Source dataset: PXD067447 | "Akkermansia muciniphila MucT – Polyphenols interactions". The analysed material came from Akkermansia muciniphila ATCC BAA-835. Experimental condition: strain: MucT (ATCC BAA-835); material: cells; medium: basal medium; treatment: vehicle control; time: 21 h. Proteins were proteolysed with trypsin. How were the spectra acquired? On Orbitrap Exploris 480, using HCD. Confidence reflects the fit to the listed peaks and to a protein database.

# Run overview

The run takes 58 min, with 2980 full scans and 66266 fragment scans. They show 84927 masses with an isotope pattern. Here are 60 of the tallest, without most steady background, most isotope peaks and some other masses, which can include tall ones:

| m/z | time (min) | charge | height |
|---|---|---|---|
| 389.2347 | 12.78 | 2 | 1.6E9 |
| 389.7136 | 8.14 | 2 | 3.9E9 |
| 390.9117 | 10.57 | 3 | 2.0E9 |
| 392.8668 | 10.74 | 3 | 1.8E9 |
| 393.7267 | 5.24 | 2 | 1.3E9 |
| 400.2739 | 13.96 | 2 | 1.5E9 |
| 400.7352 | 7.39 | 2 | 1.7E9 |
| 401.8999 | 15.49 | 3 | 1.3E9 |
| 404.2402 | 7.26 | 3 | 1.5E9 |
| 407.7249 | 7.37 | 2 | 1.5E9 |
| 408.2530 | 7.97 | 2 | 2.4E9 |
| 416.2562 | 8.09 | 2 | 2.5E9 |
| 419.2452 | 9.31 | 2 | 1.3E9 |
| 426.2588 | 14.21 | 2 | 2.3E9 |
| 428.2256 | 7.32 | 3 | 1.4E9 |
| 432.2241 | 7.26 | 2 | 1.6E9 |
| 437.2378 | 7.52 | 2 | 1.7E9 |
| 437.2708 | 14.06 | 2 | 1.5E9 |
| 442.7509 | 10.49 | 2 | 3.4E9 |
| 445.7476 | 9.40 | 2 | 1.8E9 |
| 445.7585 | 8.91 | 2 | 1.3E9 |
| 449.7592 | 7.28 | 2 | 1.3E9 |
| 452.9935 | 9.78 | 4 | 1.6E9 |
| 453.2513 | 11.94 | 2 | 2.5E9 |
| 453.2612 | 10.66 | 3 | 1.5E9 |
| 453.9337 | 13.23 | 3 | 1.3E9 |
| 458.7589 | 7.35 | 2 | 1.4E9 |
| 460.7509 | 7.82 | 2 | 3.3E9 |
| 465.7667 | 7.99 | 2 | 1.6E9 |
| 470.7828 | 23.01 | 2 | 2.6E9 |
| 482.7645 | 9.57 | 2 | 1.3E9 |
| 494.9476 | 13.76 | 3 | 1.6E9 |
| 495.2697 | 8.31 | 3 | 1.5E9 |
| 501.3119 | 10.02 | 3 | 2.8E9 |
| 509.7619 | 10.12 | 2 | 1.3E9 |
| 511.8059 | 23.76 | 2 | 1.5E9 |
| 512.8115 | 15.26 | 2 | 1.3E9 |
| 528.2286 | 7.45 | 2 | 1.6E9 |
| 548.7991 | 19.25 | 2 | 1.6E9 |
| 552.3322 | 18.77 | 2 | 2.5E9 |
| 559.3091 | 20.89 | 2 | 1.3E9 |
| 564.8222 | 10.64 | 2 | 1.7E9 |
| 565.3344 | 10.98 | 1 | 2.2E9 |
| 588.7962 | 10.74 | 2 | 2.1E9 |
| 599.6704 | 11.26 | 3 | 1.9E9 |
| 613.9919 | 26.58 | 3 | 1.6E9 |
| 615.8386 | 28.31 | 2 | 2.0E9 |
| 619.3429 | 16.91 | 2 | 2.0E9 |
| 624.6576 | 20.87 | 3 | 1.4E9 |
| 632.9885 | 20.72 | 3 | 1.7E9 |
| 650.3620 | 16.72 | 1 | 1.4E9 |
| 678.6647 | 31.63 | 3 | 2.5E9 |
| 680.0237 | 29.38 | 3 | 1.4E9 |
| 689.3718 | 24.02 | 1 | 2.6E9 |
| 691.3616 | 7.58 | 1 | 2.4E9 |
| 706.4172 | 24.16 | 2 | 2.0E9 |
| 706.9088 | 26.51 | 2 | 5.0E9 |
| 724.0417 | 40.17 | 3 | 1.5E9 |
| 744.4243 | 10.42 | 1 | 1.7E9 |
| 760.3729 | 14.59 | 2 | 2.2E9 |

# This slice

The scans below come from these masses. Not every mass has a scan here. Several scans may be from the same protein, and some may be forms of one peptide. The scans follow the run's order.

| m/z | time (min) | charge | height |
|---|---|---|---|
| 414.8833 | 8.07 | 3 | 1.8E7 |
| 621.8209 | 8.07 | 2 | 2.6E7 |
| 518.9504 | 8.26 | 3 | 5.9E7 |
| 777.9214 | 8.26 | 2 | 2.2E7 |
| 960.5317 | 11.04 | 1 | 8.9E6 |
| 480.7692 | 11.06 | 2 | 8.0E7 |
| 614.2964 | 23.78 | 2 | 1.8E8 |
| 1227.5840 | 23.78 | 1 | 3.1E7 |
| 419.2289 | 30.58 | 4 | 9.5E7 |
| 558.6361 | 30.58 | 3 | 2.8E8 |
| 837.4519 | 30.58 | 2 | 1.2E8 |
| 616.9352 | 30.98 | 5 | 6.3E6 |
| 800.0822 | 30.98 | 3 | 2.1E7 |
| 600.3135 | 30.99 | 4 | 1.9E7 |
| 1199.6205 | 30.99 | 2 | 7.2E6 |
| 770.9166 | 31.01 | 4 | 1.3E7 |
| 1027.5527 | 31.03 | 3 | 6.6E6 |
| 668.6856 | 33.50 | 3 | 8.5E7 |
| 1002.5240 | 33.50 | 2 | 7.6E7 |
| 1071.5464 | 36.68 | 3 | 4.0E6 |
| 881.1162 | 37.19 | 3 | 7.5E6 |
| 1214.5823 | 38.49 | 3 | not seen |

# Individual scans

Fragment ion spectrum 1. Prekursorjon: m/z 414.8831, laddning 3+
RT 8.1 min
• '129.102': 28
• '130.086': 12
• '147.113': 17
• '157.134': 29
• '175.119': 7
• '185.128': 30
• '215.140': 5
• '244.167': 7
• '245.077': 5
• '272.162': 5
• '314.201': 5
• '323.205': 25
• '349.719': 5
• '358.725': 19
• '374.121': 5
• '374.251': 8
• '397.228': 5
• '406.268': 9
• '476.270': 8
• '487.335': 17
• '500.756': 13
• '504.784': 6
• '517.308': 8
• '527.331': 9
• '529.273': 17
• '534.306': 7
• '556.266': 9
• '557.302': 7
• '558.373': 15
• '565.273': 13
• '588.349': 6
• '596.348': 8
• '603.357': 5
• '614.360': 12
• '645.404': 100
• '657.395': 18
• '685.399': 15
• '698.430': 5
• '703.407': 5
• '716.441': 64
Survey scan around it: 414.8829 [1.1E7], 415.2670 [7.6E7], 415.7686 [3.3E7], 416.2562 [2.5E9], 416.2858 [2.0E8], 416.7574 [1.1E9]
Explained peaks: y1-18 = 129.10 | y1-17 = 130.09 | y1 = 147.11 | a2 = 215.14 | y2 = 244.17 | y10^2 = 500.76 | y6 = 529.27 | y11^2 = 565.27
Possible peptides:
  LEDEVKGGGNPK (confidence 90%)
From: Phosphoenolpyruvate carboxykinase [GTP] (pckG, B2URF0)
Another precursor seems to contribute: IASAIARK [z=2] - b2 = 185.13 | b3 = 272.16 | y3 = 374.25 | y4 = 487.34 | y5 = 558.37 | y6 = 645.40 | y7 = 716.44

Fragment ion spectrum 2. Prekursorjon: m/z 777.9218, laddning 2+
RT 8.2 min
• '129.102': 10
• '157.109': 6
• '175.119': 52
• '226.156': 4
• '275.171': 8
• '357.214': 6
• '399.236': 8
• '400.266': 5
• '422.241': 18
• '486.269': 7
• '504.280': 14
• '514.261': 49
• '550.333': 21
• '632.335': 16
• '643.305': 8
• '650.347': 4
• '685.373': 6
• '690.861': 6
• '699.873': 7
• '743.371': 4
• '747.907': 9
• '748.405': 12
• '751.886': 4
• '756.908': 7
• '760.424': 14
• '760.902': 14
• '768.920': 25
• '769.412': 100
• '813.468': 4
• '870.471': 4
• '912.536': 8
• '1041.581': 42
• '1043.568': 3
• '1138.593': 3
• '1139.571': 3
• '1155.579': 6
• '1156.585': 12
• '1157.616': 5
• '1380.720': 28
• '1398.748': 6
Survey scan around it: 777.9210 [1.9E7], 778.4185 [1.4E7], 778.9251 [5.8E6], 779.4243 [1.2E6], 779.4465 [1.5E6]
Explained peaks: y1-18 = 157.11 | y1 = 175.12 | int PK = 226.16 | int EVK = 357.21 | b3 = 399.24 | y3 = 400.27 | a4 = 486.27 | b4 = 514.26 | b5 = 643.31 | y7 = 685.37 | b13^2 = 690.86 | y13^2 = 699.87 | precursor-18^2 = 768.92 | precursor-17^2 = 769.41 | y8 = 813.47 | b7 = 870.47 | y9 = 912.54 | y10 = 1041.58 | y11-18 = 1138.59 | y11-17 = 1139.57 | b11 = 1155.58 | b13 = 1380.72 | y13 = 1398.75
Possible peptides:
  RLEDEVKGGGNPKR (confidence 99%)
From: Phosphoenolpyruvate carboxykinase [GTP] (pckG, B2URF0)

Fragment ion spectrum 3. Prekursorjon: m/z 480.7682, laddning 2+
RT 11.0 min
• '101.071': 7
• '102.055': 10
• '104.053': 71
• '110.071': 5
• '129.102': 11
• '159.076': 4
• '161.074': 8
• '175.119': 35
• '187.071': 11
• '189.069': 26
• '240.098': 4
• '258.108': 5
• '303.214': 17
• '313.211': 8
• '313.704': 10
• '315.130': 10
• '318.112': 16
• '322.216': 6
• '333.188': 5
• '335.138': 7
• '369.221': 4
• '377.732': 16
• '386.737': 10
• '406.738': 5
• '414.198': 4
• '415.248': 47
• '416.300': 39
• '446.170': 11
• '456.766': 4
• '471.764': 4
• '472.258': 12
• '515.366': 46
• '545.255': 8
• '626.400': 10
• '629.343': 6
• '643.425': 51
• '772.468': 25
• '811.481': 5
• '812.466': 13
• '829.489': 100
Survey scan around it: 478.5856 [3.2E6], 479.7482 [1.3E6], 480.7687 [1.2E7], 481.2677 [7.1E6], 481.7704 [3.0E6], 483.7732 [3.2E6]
Explained peaks: Imm-Q = 101.07 | Imm-E = 102.06 | Imm-M = 104.05 | int GE-28 = 159.08 | a2 = 161.07 | y1 = 175.12 | int GE = 187.07 | b2 = 189.07 | int EQ-18 = 240.10 | int EQ = 258.11 | y2 = 303.21 | y5-17^2 = 313.70 | int GEQ = 315.13 | b3 = 318.11 | y5^2 = 322.22 | y6-18^2 = 377.73 | y6^2 = 386.74 | y7-17^2 = 406.74 | int GEQV = 414.20 | y7^2 = 415.25 | y3 = 416.30 | b4 = 446.17 | precursor-18^2 = 471.76 | precursor-17^2 = 472.26 | y4 = 515.37 | y5-17 = 626.40 | y5 = 643.43 | y6 = 772.47 | y7-18 = 811.48 | y7-17 = 812.47 | y7 = 829.49
Possible peptides:
  MGEQVLKR (confidence 99%)
From: Phosphoenolpyruvate carboxykinase [GTP] (pckG, B2URF0)

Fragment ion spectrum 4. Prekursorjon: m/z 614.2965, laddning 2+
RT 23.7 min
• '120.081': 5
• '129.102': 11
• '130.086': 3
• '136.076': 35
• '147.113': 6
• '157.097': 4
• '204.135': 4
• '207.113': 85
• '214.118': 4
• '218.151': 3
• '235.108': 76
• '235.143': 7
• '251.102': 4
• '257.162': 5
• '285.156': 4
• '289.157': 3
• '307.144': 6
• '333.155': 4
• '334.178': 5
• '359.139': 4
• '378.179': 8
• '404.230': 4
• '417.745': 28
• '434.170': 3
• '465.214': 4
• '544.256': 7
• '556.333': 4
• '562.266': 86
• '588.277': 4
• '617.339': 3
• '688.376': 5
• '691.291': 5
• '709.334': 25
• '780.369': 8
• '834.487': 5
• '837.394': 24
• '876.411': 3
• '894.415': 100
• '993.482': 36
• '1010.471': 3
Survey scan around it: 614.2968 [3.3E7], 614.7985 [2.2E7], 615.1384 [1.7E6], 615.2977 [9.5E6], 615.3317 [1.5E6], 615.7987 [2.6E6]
Explained peaks: Imm-F = 120.08 | y1-18 = 129.10 | y1-17 = 130.09 | Imm-Y = 136.08 | y1 = 147.11 | int VG = 157.10 | y2 = 204.14 | a2 = 207.11 | int VGG = 214.12 | b2 = 235.11 | int VGGA = 285.16 | y3 = 307.14 | int GGAF = 333.16 | b3 = 334.18 | int PSAC = 359.14 | y4 = 378.18 | y5 = 465.21 | y6-18 = 544.26 | y6 = 562.27 | y7 = 709.33 | y8 = 780.37 | y9 = 837.39 | y10-18 = 876.41 | y10 = 894.42 | y11 = 993.48
Possible peptides:
  AYVGGAFPSACGK (confidence 99%)
From: Phosphoenolpyruvate carboxykinase [GTP] (pckG, B2URF0)

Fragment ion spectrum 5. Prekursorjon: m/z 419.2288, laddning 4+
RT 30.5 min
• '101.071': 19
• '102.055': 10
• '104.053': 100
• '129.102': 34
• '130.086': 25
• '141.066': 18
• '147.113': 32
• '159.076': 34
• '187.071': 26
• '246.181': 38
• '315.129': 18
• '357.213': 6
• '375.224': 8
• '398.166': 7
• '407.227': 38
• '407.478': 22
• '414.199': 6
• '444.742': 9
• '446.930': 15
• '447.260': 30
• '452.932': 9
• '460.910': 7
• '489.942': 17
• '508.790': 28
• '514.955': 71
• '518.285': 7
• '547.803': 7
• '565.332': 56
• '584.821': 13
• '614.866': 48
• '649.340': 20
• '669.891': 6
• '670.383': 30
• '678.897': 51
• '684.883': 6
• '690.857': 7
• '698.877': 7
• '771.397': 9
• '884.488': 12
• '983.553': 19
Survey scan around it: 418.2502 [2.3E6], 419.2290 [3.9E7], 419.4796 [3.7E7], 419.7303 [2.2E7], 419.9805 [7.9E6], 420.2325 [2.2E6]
Explained peaks: Imm-Q = 101.07 | Imm-E = 102.06 | Imm-M = 104.05 | y1-18 = 129.10 | y1-17 = 130.09 | y1 = 147.11 | int GE-28 = 159.08 | int GE = 187.07 | y2 = 246.18 | int GEQ = 315.13 | y3-18 = 357.21 | y3 = 375.22 | int GEQV = 414.20 | y7^2 = 444.74 | y11^3 = 452.93 | y8^2 = 508.79 | y13^3 = 514.96 | y9^2 = 565.33 | y10^2 = 614.87 | y11-18^2 = 669.89 | y11-17^2 = 670.38 | y11^2 = 678.90
Possible peptides:
  MGEQVLKRLEDEVK (confidence 99%)
From: Phosphoenolpyruvate carboxykinase [GTP] (pckG, B2URF0)

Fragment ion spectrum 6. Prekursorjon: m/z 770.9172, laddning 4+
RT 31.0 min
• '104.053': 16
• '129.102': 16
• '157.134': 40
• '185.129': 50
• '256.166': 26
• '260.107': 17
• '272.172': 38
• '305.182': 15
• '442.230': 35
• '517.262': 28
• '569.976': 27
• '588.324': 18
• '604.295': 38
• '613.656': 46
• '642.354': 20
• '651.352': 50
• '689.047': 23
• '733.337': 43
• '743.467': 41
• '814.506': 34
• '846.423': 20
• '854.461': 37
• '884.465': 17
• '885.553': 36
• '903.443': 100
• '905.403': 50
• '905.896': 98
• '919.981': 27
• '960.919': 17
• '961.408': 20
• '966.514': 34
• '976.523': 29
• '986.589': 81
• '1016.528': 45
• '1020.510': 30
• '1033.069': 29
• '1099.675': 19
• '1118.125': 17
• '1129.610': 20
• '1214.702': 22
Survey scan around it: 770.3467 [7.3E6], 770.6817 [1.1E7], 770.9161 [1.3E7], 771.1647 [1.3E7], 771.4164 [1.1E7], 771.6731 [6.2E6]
Explained peaks: Imm-M = 104.05 | y1-18 = 129.10 | a2 = 157.13 | b2 = 185.13 | y3 = 305.18 | y5 = 517.26 | b15^3 = 569.98 | y6 = 604.30 | b16^3 = 613.66 | b17^3 = 651.35 | b18^3 = 689.05 | y7 = 733.34 | y8 = 846.42 | b15^2 = 854.46 | y9 = 903.44 | b16^2 = 919.98 | b17^2 = 976.52 | y10 = 1016.53 | b18^2 = 1033.07 | b20^2 = 1118.13 | y11 = 1129.61
Possible peptides:
  IASAIARKNKWMAEHMLLLGIESPDGTK (confidence 90%)
From: Phosphoenolpyruvate carboxykinase [GTP] (pckG, B2URF0)
Another precursor seems to contribute: LAAADITAAPTVLSVK [z=2] - b3 = 256.17 | b5 = 442.23 | y7 = 743.47 | y8 = 814.51 | y10 = 986.59 | y11 = 1099.68 | y12 = 1214.70

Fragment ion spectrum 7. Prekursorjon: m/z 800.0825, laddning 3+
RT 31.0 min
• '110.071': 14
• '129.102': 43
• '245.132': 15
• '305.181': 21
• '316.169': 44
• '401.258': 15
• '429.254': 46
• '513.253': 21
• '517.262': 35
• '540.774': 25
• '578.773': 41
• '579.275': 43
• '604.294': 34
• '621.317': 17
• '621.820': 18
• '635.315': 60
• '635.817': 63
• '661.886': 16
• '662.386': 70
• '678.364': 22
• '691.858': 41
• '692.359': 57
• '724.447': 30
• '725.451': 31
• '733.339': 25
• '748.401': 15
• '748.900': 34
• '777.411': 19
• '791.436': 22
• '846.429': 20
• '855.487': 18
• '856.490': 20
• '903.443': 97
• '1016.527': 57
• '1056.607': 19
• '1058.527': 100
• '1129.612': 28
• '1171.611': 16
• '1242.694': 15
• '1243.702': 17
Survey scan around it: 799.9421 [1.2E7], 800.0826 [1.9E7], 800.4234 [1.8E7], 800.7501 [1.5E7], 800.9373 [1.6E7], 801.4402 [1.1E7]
Compared with scan 6, this peptide measures about 682.41 Da lighter. Recurring here: scan 6's y3, y5, y6, y7, y9, y10 and y11. Shifted by that mass, divided by the ion's charge: that scan's b15^2 to 513.25 (b8^2 here), b16^2 to 578.77 (b9^2 here), b17^2 to 635.32 (b10^2 here), b18^2 to 691.86 (b11^2 here).
Explained peaks: Imm-H = 110.07 | y1-18 = 129.10 | int ML = 245.13 | y3 = 305.18 | b8^2 = 513.25 | y5 = 517.26 | b9^2 = 578.77 | b9^2 iso1 = 579.28 | y6 = 604.29 | b10^2 = 635.32 | b10^2 iso1 = 635.82 | y13-18^2 = 678.36 | b11^2 = 691.86 | b11^2 iso1 = 692.36 | y7 = 733.34 | b12^2 = 748.40 | y9 = 903.44 | y10 = 1016.53 | y11 = 1129.61 | y12 = 1242.69 | y12 iso1 = 1243.70
Possible peptides:
  KNKWMAEHMLLLGIESPDGTK (confidence 99%)
From: Phosphoenolpyruvate carboxykinase [GTP] (pckG, B2URF0)

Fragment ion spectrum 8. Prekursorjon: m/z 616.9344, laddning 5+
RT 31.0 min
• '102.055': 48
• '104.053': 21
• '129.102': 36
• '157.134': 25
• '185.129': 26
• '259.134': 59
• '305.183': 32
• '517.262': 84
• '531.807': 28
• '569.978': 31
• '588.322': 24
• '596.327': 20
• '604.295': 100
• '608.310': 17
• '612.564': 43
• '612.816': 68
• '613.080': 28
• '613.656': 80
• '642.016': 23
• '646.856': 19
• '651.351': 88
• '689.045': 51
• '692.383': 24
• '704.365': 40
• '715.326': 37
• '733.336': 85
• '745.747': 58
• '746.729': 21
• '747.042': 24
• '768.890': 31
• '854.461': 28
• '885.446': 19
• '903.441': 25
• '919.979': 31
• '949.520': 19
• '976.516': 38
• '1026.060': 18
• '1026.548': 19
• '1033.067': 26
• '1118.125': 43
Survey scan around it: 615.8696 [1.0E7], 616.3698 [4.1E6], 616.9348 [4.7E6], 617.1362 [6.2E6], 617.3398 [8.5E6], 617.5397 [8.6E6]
Same neutral mass as scan 6, at another charge and at about the same time. The peaks in common include scan 6's b18^2, b18^3, b20^2, y3, y5, y6, y7 and y9.
Explained peaks: Imm-E = 102.06 | Imm-M = 104.05 | y1-18 = 129.10 | a2 = 157.13 | b2 = 185.13 | y5^2 = 259.13 | y3 = 305.18 | y5 = 517.26 | b15^3 = 569.98 | y6 = 604.30 | b16^3 = 613.66 | b17^3 = 651.35 | b18^3 = 689.05 | y7-18 = 715.33 | y7 = 733.34 | b20^3 = 745.75 | b15^2 = 854.46 | y9 = 903.44 | b16^2 = 919.98 | b17^2 = 976.52 | b18^2 = 1033.07 | b20^2 = 1118.13
Possible peptides:
  IASAIARKNKWMAEHMLLLGIESPDGTK (confidence 90%)
From: Phosphoenolpyruvate carboxykinase [GTP] (pckG, B2URF0)

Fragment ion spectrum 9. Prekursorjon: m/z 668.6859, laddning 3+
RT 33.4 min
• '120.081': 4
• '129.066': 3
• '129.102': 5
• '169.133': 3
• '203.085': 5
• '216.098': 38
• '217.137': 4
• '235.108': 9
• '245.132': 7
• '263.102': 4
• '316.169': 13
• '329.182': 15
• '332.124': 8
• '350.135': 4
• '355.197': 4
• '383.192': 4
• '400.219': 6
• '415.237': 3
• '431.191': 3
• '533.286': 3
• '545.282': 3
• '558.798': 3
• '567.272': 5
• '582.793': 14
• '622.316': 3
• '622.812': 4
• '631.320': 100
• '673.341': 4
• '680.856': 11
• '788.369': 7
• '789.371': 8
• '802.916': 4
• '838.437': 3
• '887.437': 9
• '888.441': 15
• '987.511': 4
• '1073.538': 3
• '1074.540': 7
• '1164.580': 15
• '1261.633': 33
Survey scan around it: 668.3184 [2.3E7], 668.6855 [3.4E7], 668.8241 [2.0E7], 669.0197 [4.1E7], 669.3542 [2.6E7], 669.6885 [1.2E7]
Explained peaks: int AG = 129.07 | y1-18 = 129.10 | int AM = 203.09 | b2 = 216.10 | int ML-28 = 217.14 | int ML = 245.13 | y2-17 = 316.17 | b3 = 329.18 | b4-17 = 383.19 | b4 = 400.22 | int AMLV = 415.24 | y10^2 = 582.79 | y11-18^2 = 622.32 | y11-17^2 = 622.81 | y11^2 = 631.32 | y12^2 = 680.86 | y14^2 = 802.92 | y15^2 = 838.44 | y10 = 1164.58 | y11 = 1261.63
Possible peptides:
  TNLAMLVPPASYREAGWK (confidence 90%)
From: Phosphoenolpyruvate carboxykinase [GTP] (pckG, B2URF0)
Another precursor seems to contribute: DFSVVDQSPWR [z=2] - b2 = 263.10 | b3 = 350.14 | y4 = 545.28 | y5 = 673.34 | y6 = 788.37 | y7 = 887.44 | y9 = 1073.54

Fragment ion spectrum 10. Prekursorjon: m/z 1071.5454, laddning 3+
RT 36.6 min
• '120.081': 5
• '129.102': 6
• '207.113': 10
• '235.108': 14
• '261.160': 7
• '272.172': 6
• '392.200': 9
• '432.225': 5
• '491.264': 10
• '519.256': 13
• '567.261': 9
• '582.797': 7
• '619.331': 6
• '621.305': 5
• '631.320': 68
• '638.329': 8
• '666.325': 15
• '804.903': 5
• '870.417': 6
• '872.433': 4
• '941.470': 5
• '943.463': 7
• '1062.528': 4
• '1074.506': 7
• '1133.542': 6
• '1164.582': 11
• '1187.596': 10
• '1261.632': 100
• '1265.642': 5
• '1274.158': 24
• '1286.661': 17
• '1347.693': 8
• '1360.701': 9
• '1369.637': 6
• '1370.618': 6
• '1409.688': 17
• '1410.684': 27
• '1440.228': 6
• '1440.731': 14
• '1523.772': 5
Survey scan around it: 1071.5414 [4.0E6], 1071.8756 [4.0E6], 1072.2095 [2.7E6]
Relative to scan 9, the neutral mass is about 1208.58 Da heavier. The peaks in common include that scan's y10, y10^2, y11 and y11^2.
Explained peaks: Imm-F = 120.08 | y1-18 = 129.10 | a2 = 207.11 | b2 = 235.11 | a6 = 491.26 | b6 = 519.26 | y10^2 = 582.80 | y11^2 = 631.32 | a7 = 638.33 | b7 = 666.33 | b17^2 = 804.90 | b18^2 = 870.42 | y10 = 1164.58 | y11 = 1261.63 | y24-17^2 = 1265.64 | y24^2 = 1274.16 | y25^2 = 1347.69 | y12 = 1360.70 | y28^2 = 1440.23 | b29^2 = 1440.73
Possible peptides:
  AYVGGAFPSACGKTNLAMLVPPASYREAGWK (confidence 90%)
From: Phosphoenolpyruvate carboxykinase [GTP] (pckG, B2URF0)

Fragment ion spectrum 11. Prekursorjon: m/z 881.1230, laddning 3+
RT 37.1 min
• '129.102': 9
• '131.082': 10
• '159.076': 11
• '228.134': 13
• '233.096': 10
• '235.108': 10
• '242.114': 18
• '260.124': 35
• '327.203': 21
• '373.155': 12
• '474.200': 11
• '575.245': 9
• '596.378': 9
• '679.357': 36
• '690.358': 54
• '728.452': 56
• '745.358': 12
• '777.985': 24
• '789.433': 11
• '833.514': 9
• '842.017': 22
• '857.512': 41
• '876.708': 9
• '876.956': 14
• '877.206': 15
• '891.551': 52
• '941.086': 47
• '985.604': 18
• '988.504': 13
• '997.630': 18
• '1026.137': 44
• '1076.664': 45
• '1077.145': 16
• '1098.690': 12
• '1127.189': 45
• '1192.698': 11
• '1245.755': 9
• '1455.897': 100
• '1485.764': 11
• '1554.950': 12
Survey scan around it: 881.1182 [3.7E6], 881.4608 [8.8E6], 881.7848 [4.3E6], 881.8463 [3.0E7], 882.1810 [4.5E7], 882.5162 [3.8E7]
Compared with scan 10, this peptide measures about 571.27 Da lighter. Recurring here: that scan's b2. Shifted by that mass, divided by the ion's charge: that scan's y11 to 690.36 (y6 here), y12 to 789.43 (y7 here), y24^2 to 988.50 (y19^2 here).
Explained peaks: b2 = 235.11 | y6 = 690.36 | b8-18 = 745.36 | y7 = 789.43 | y19^2 = 988.50
Possible peptides:
  AYVGGAFPSACGKTNLAMLVPPASYR (confidence 60%)
  something unlisted (confidence 40%)
From: Phosphoenolpyruvate carboxykinase [GTP] (pckG, B2URF0), if the peptide is right
Another precursor seems to contribute: SATMTTGLVVQVPLFIKPGEKISVK [z=3] - b2 = 159.08 | b3 = 260.12 | y8 = 857.51 | y9 = 985.60 | y10 = 1098.69 | y11 = 1245.76 | y13 = 1455.90

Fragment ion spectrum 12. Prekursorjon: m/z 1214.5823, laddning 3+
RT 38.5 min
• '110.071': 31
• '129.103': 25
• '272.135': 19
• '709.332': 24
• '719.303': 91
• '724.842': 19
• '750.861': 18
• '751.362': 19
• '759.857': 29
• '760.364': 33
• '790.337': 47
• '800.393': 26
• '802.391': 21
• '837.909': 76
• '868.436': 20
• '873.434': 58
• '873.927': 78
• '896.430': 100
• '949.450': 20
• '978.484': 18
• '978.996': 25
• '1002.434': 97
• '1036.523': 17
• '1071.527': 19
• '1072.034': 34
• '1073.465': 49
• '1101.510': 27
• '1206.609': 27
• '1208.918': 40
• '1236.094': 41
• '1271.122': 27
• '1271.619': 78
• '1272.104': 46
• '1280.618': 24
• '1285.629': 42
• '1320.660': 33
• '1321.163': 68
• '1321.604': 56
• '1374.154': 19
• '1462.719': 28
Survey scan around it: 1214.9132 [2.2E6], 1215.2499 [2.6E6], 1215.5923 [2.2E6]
Explained peaks: Imm-H = 110.07 | y1-18 = 129.10 | b2 = 272.14 | b12^2 = 709.33 | y6 = 719.30 | b13-18^2 = 750.86 | b13-17^2 = 751.36 | b13^2 = 759.86 | b13^2 iso1 = 760.36 | b14-18^2 = 800.39 | b15^2 = 837.91 | a8 = 868.44 | b16^2 = 873.43 | b8 = 896.43 | b18^2 = 978.48 | y8 = 1002.43 | b20^2 = 1071.53 | b20^2 iso1 = 1072.03 | y9 = 1101.51 | precursor-17^3 = 1208.92 | b24^2 = 1271.12 | b24^2 iso1 = 1271.62 | b11 = 1280.62 | b25^2 = 1320.66 | b25^2 iso1 = 1321.16
Possible peptides:
  RDGYGTFVPC(pam)LHTVGAPLADGQVDVPWPCNEEK (confidence 40%)
  something unlisted (confidence 60%)
From: Phosphoenolpyruvate carboxykinase [GTP] (pckG, B2URF0), if the peptide is right

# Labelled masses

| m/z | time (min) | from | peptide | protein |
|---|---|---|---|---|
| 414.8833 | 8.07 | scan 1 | LEDEVKGGGNPK | pckG |
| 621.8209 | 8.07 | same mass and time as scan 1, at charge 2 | LEDEVKGGGNPK | pckG |
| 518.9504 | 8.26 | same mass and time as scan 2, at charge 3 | RLEDEVKGGGNPKR | pckG |
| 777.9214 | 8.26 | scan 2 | RLEDEVKGGGNPKR | pckG |
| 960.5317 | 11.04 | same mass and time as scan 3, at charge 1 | MGEQVLKR | pckG |
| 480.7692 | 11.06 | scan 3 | MGEQVLKR | pckG |
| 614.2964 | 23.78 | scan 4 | AYVGGAFPSACGK | pckG |
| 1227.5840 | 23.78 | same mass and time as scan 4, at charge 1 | AYVGGAFPSACGK | pckG |
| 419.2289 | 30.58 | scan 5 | MGEQVLKRLEDEVK | pckG |
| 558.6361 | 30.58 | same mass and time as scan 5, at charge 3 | MGEQVLKRLEDEVK | pckG |
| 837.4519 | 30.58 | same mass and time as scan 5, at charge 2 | MGEQVLKRLEDEVK | pckG |
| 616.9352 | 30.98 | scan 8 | IASAIARKNKWMAEHMLLLGIESPDGTK | pckG |
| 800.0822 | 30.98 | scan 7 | KNKWMAEHMLLLGIESPDGTK | pckG |
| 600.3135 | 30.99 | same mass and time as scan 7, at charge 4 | KNKWMAEHMLLLGIESPDGTK | pckG |
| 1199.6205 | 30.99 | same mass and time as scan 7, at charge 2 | KNKWMAEHMLLLGIESPDGTK | pckG |
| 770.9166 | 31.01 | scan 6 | IASAIARKNKWMAEHMLLLGIESPDGTK | pckG |
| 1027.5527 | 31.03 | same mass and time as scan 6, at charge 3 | IASAIARKNKWMAEHMLLLGIESPDGTK | pckG |
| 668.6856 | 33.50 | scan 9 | TNLAMLVPPASYREAGWK | pckG |
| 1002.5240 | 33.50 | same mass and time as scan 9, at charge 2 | TNLAMLVPPASYREAGWK | pckG |
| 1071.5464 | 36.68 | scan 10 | AYVGGAFPSACGKTNLAMLVPPASYREAGWK | pckG |
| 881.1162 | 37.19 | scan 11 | AYVGGAFPSACGKTNLAMLVPPASYR (uncertain) | pckG, if the peptide is right |
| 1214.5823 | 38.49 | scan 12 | RDGYGTFVPC(pam)LHTVGAPLADGQVDVPWPCNEEK (only a guess) | pckG, if the peptide is right |

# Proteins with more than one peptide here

- Scans 1, 2, 3, 4, 5, 6, 7, 8, 9 and 10: 9 peptides of Phosphoenolpyruvate carboxykinase [GTP] (pckG, B2URF0). These scans cover residues 151-171 and 236-294 of its 608 residues. Scans 11 and 12 may belong here too.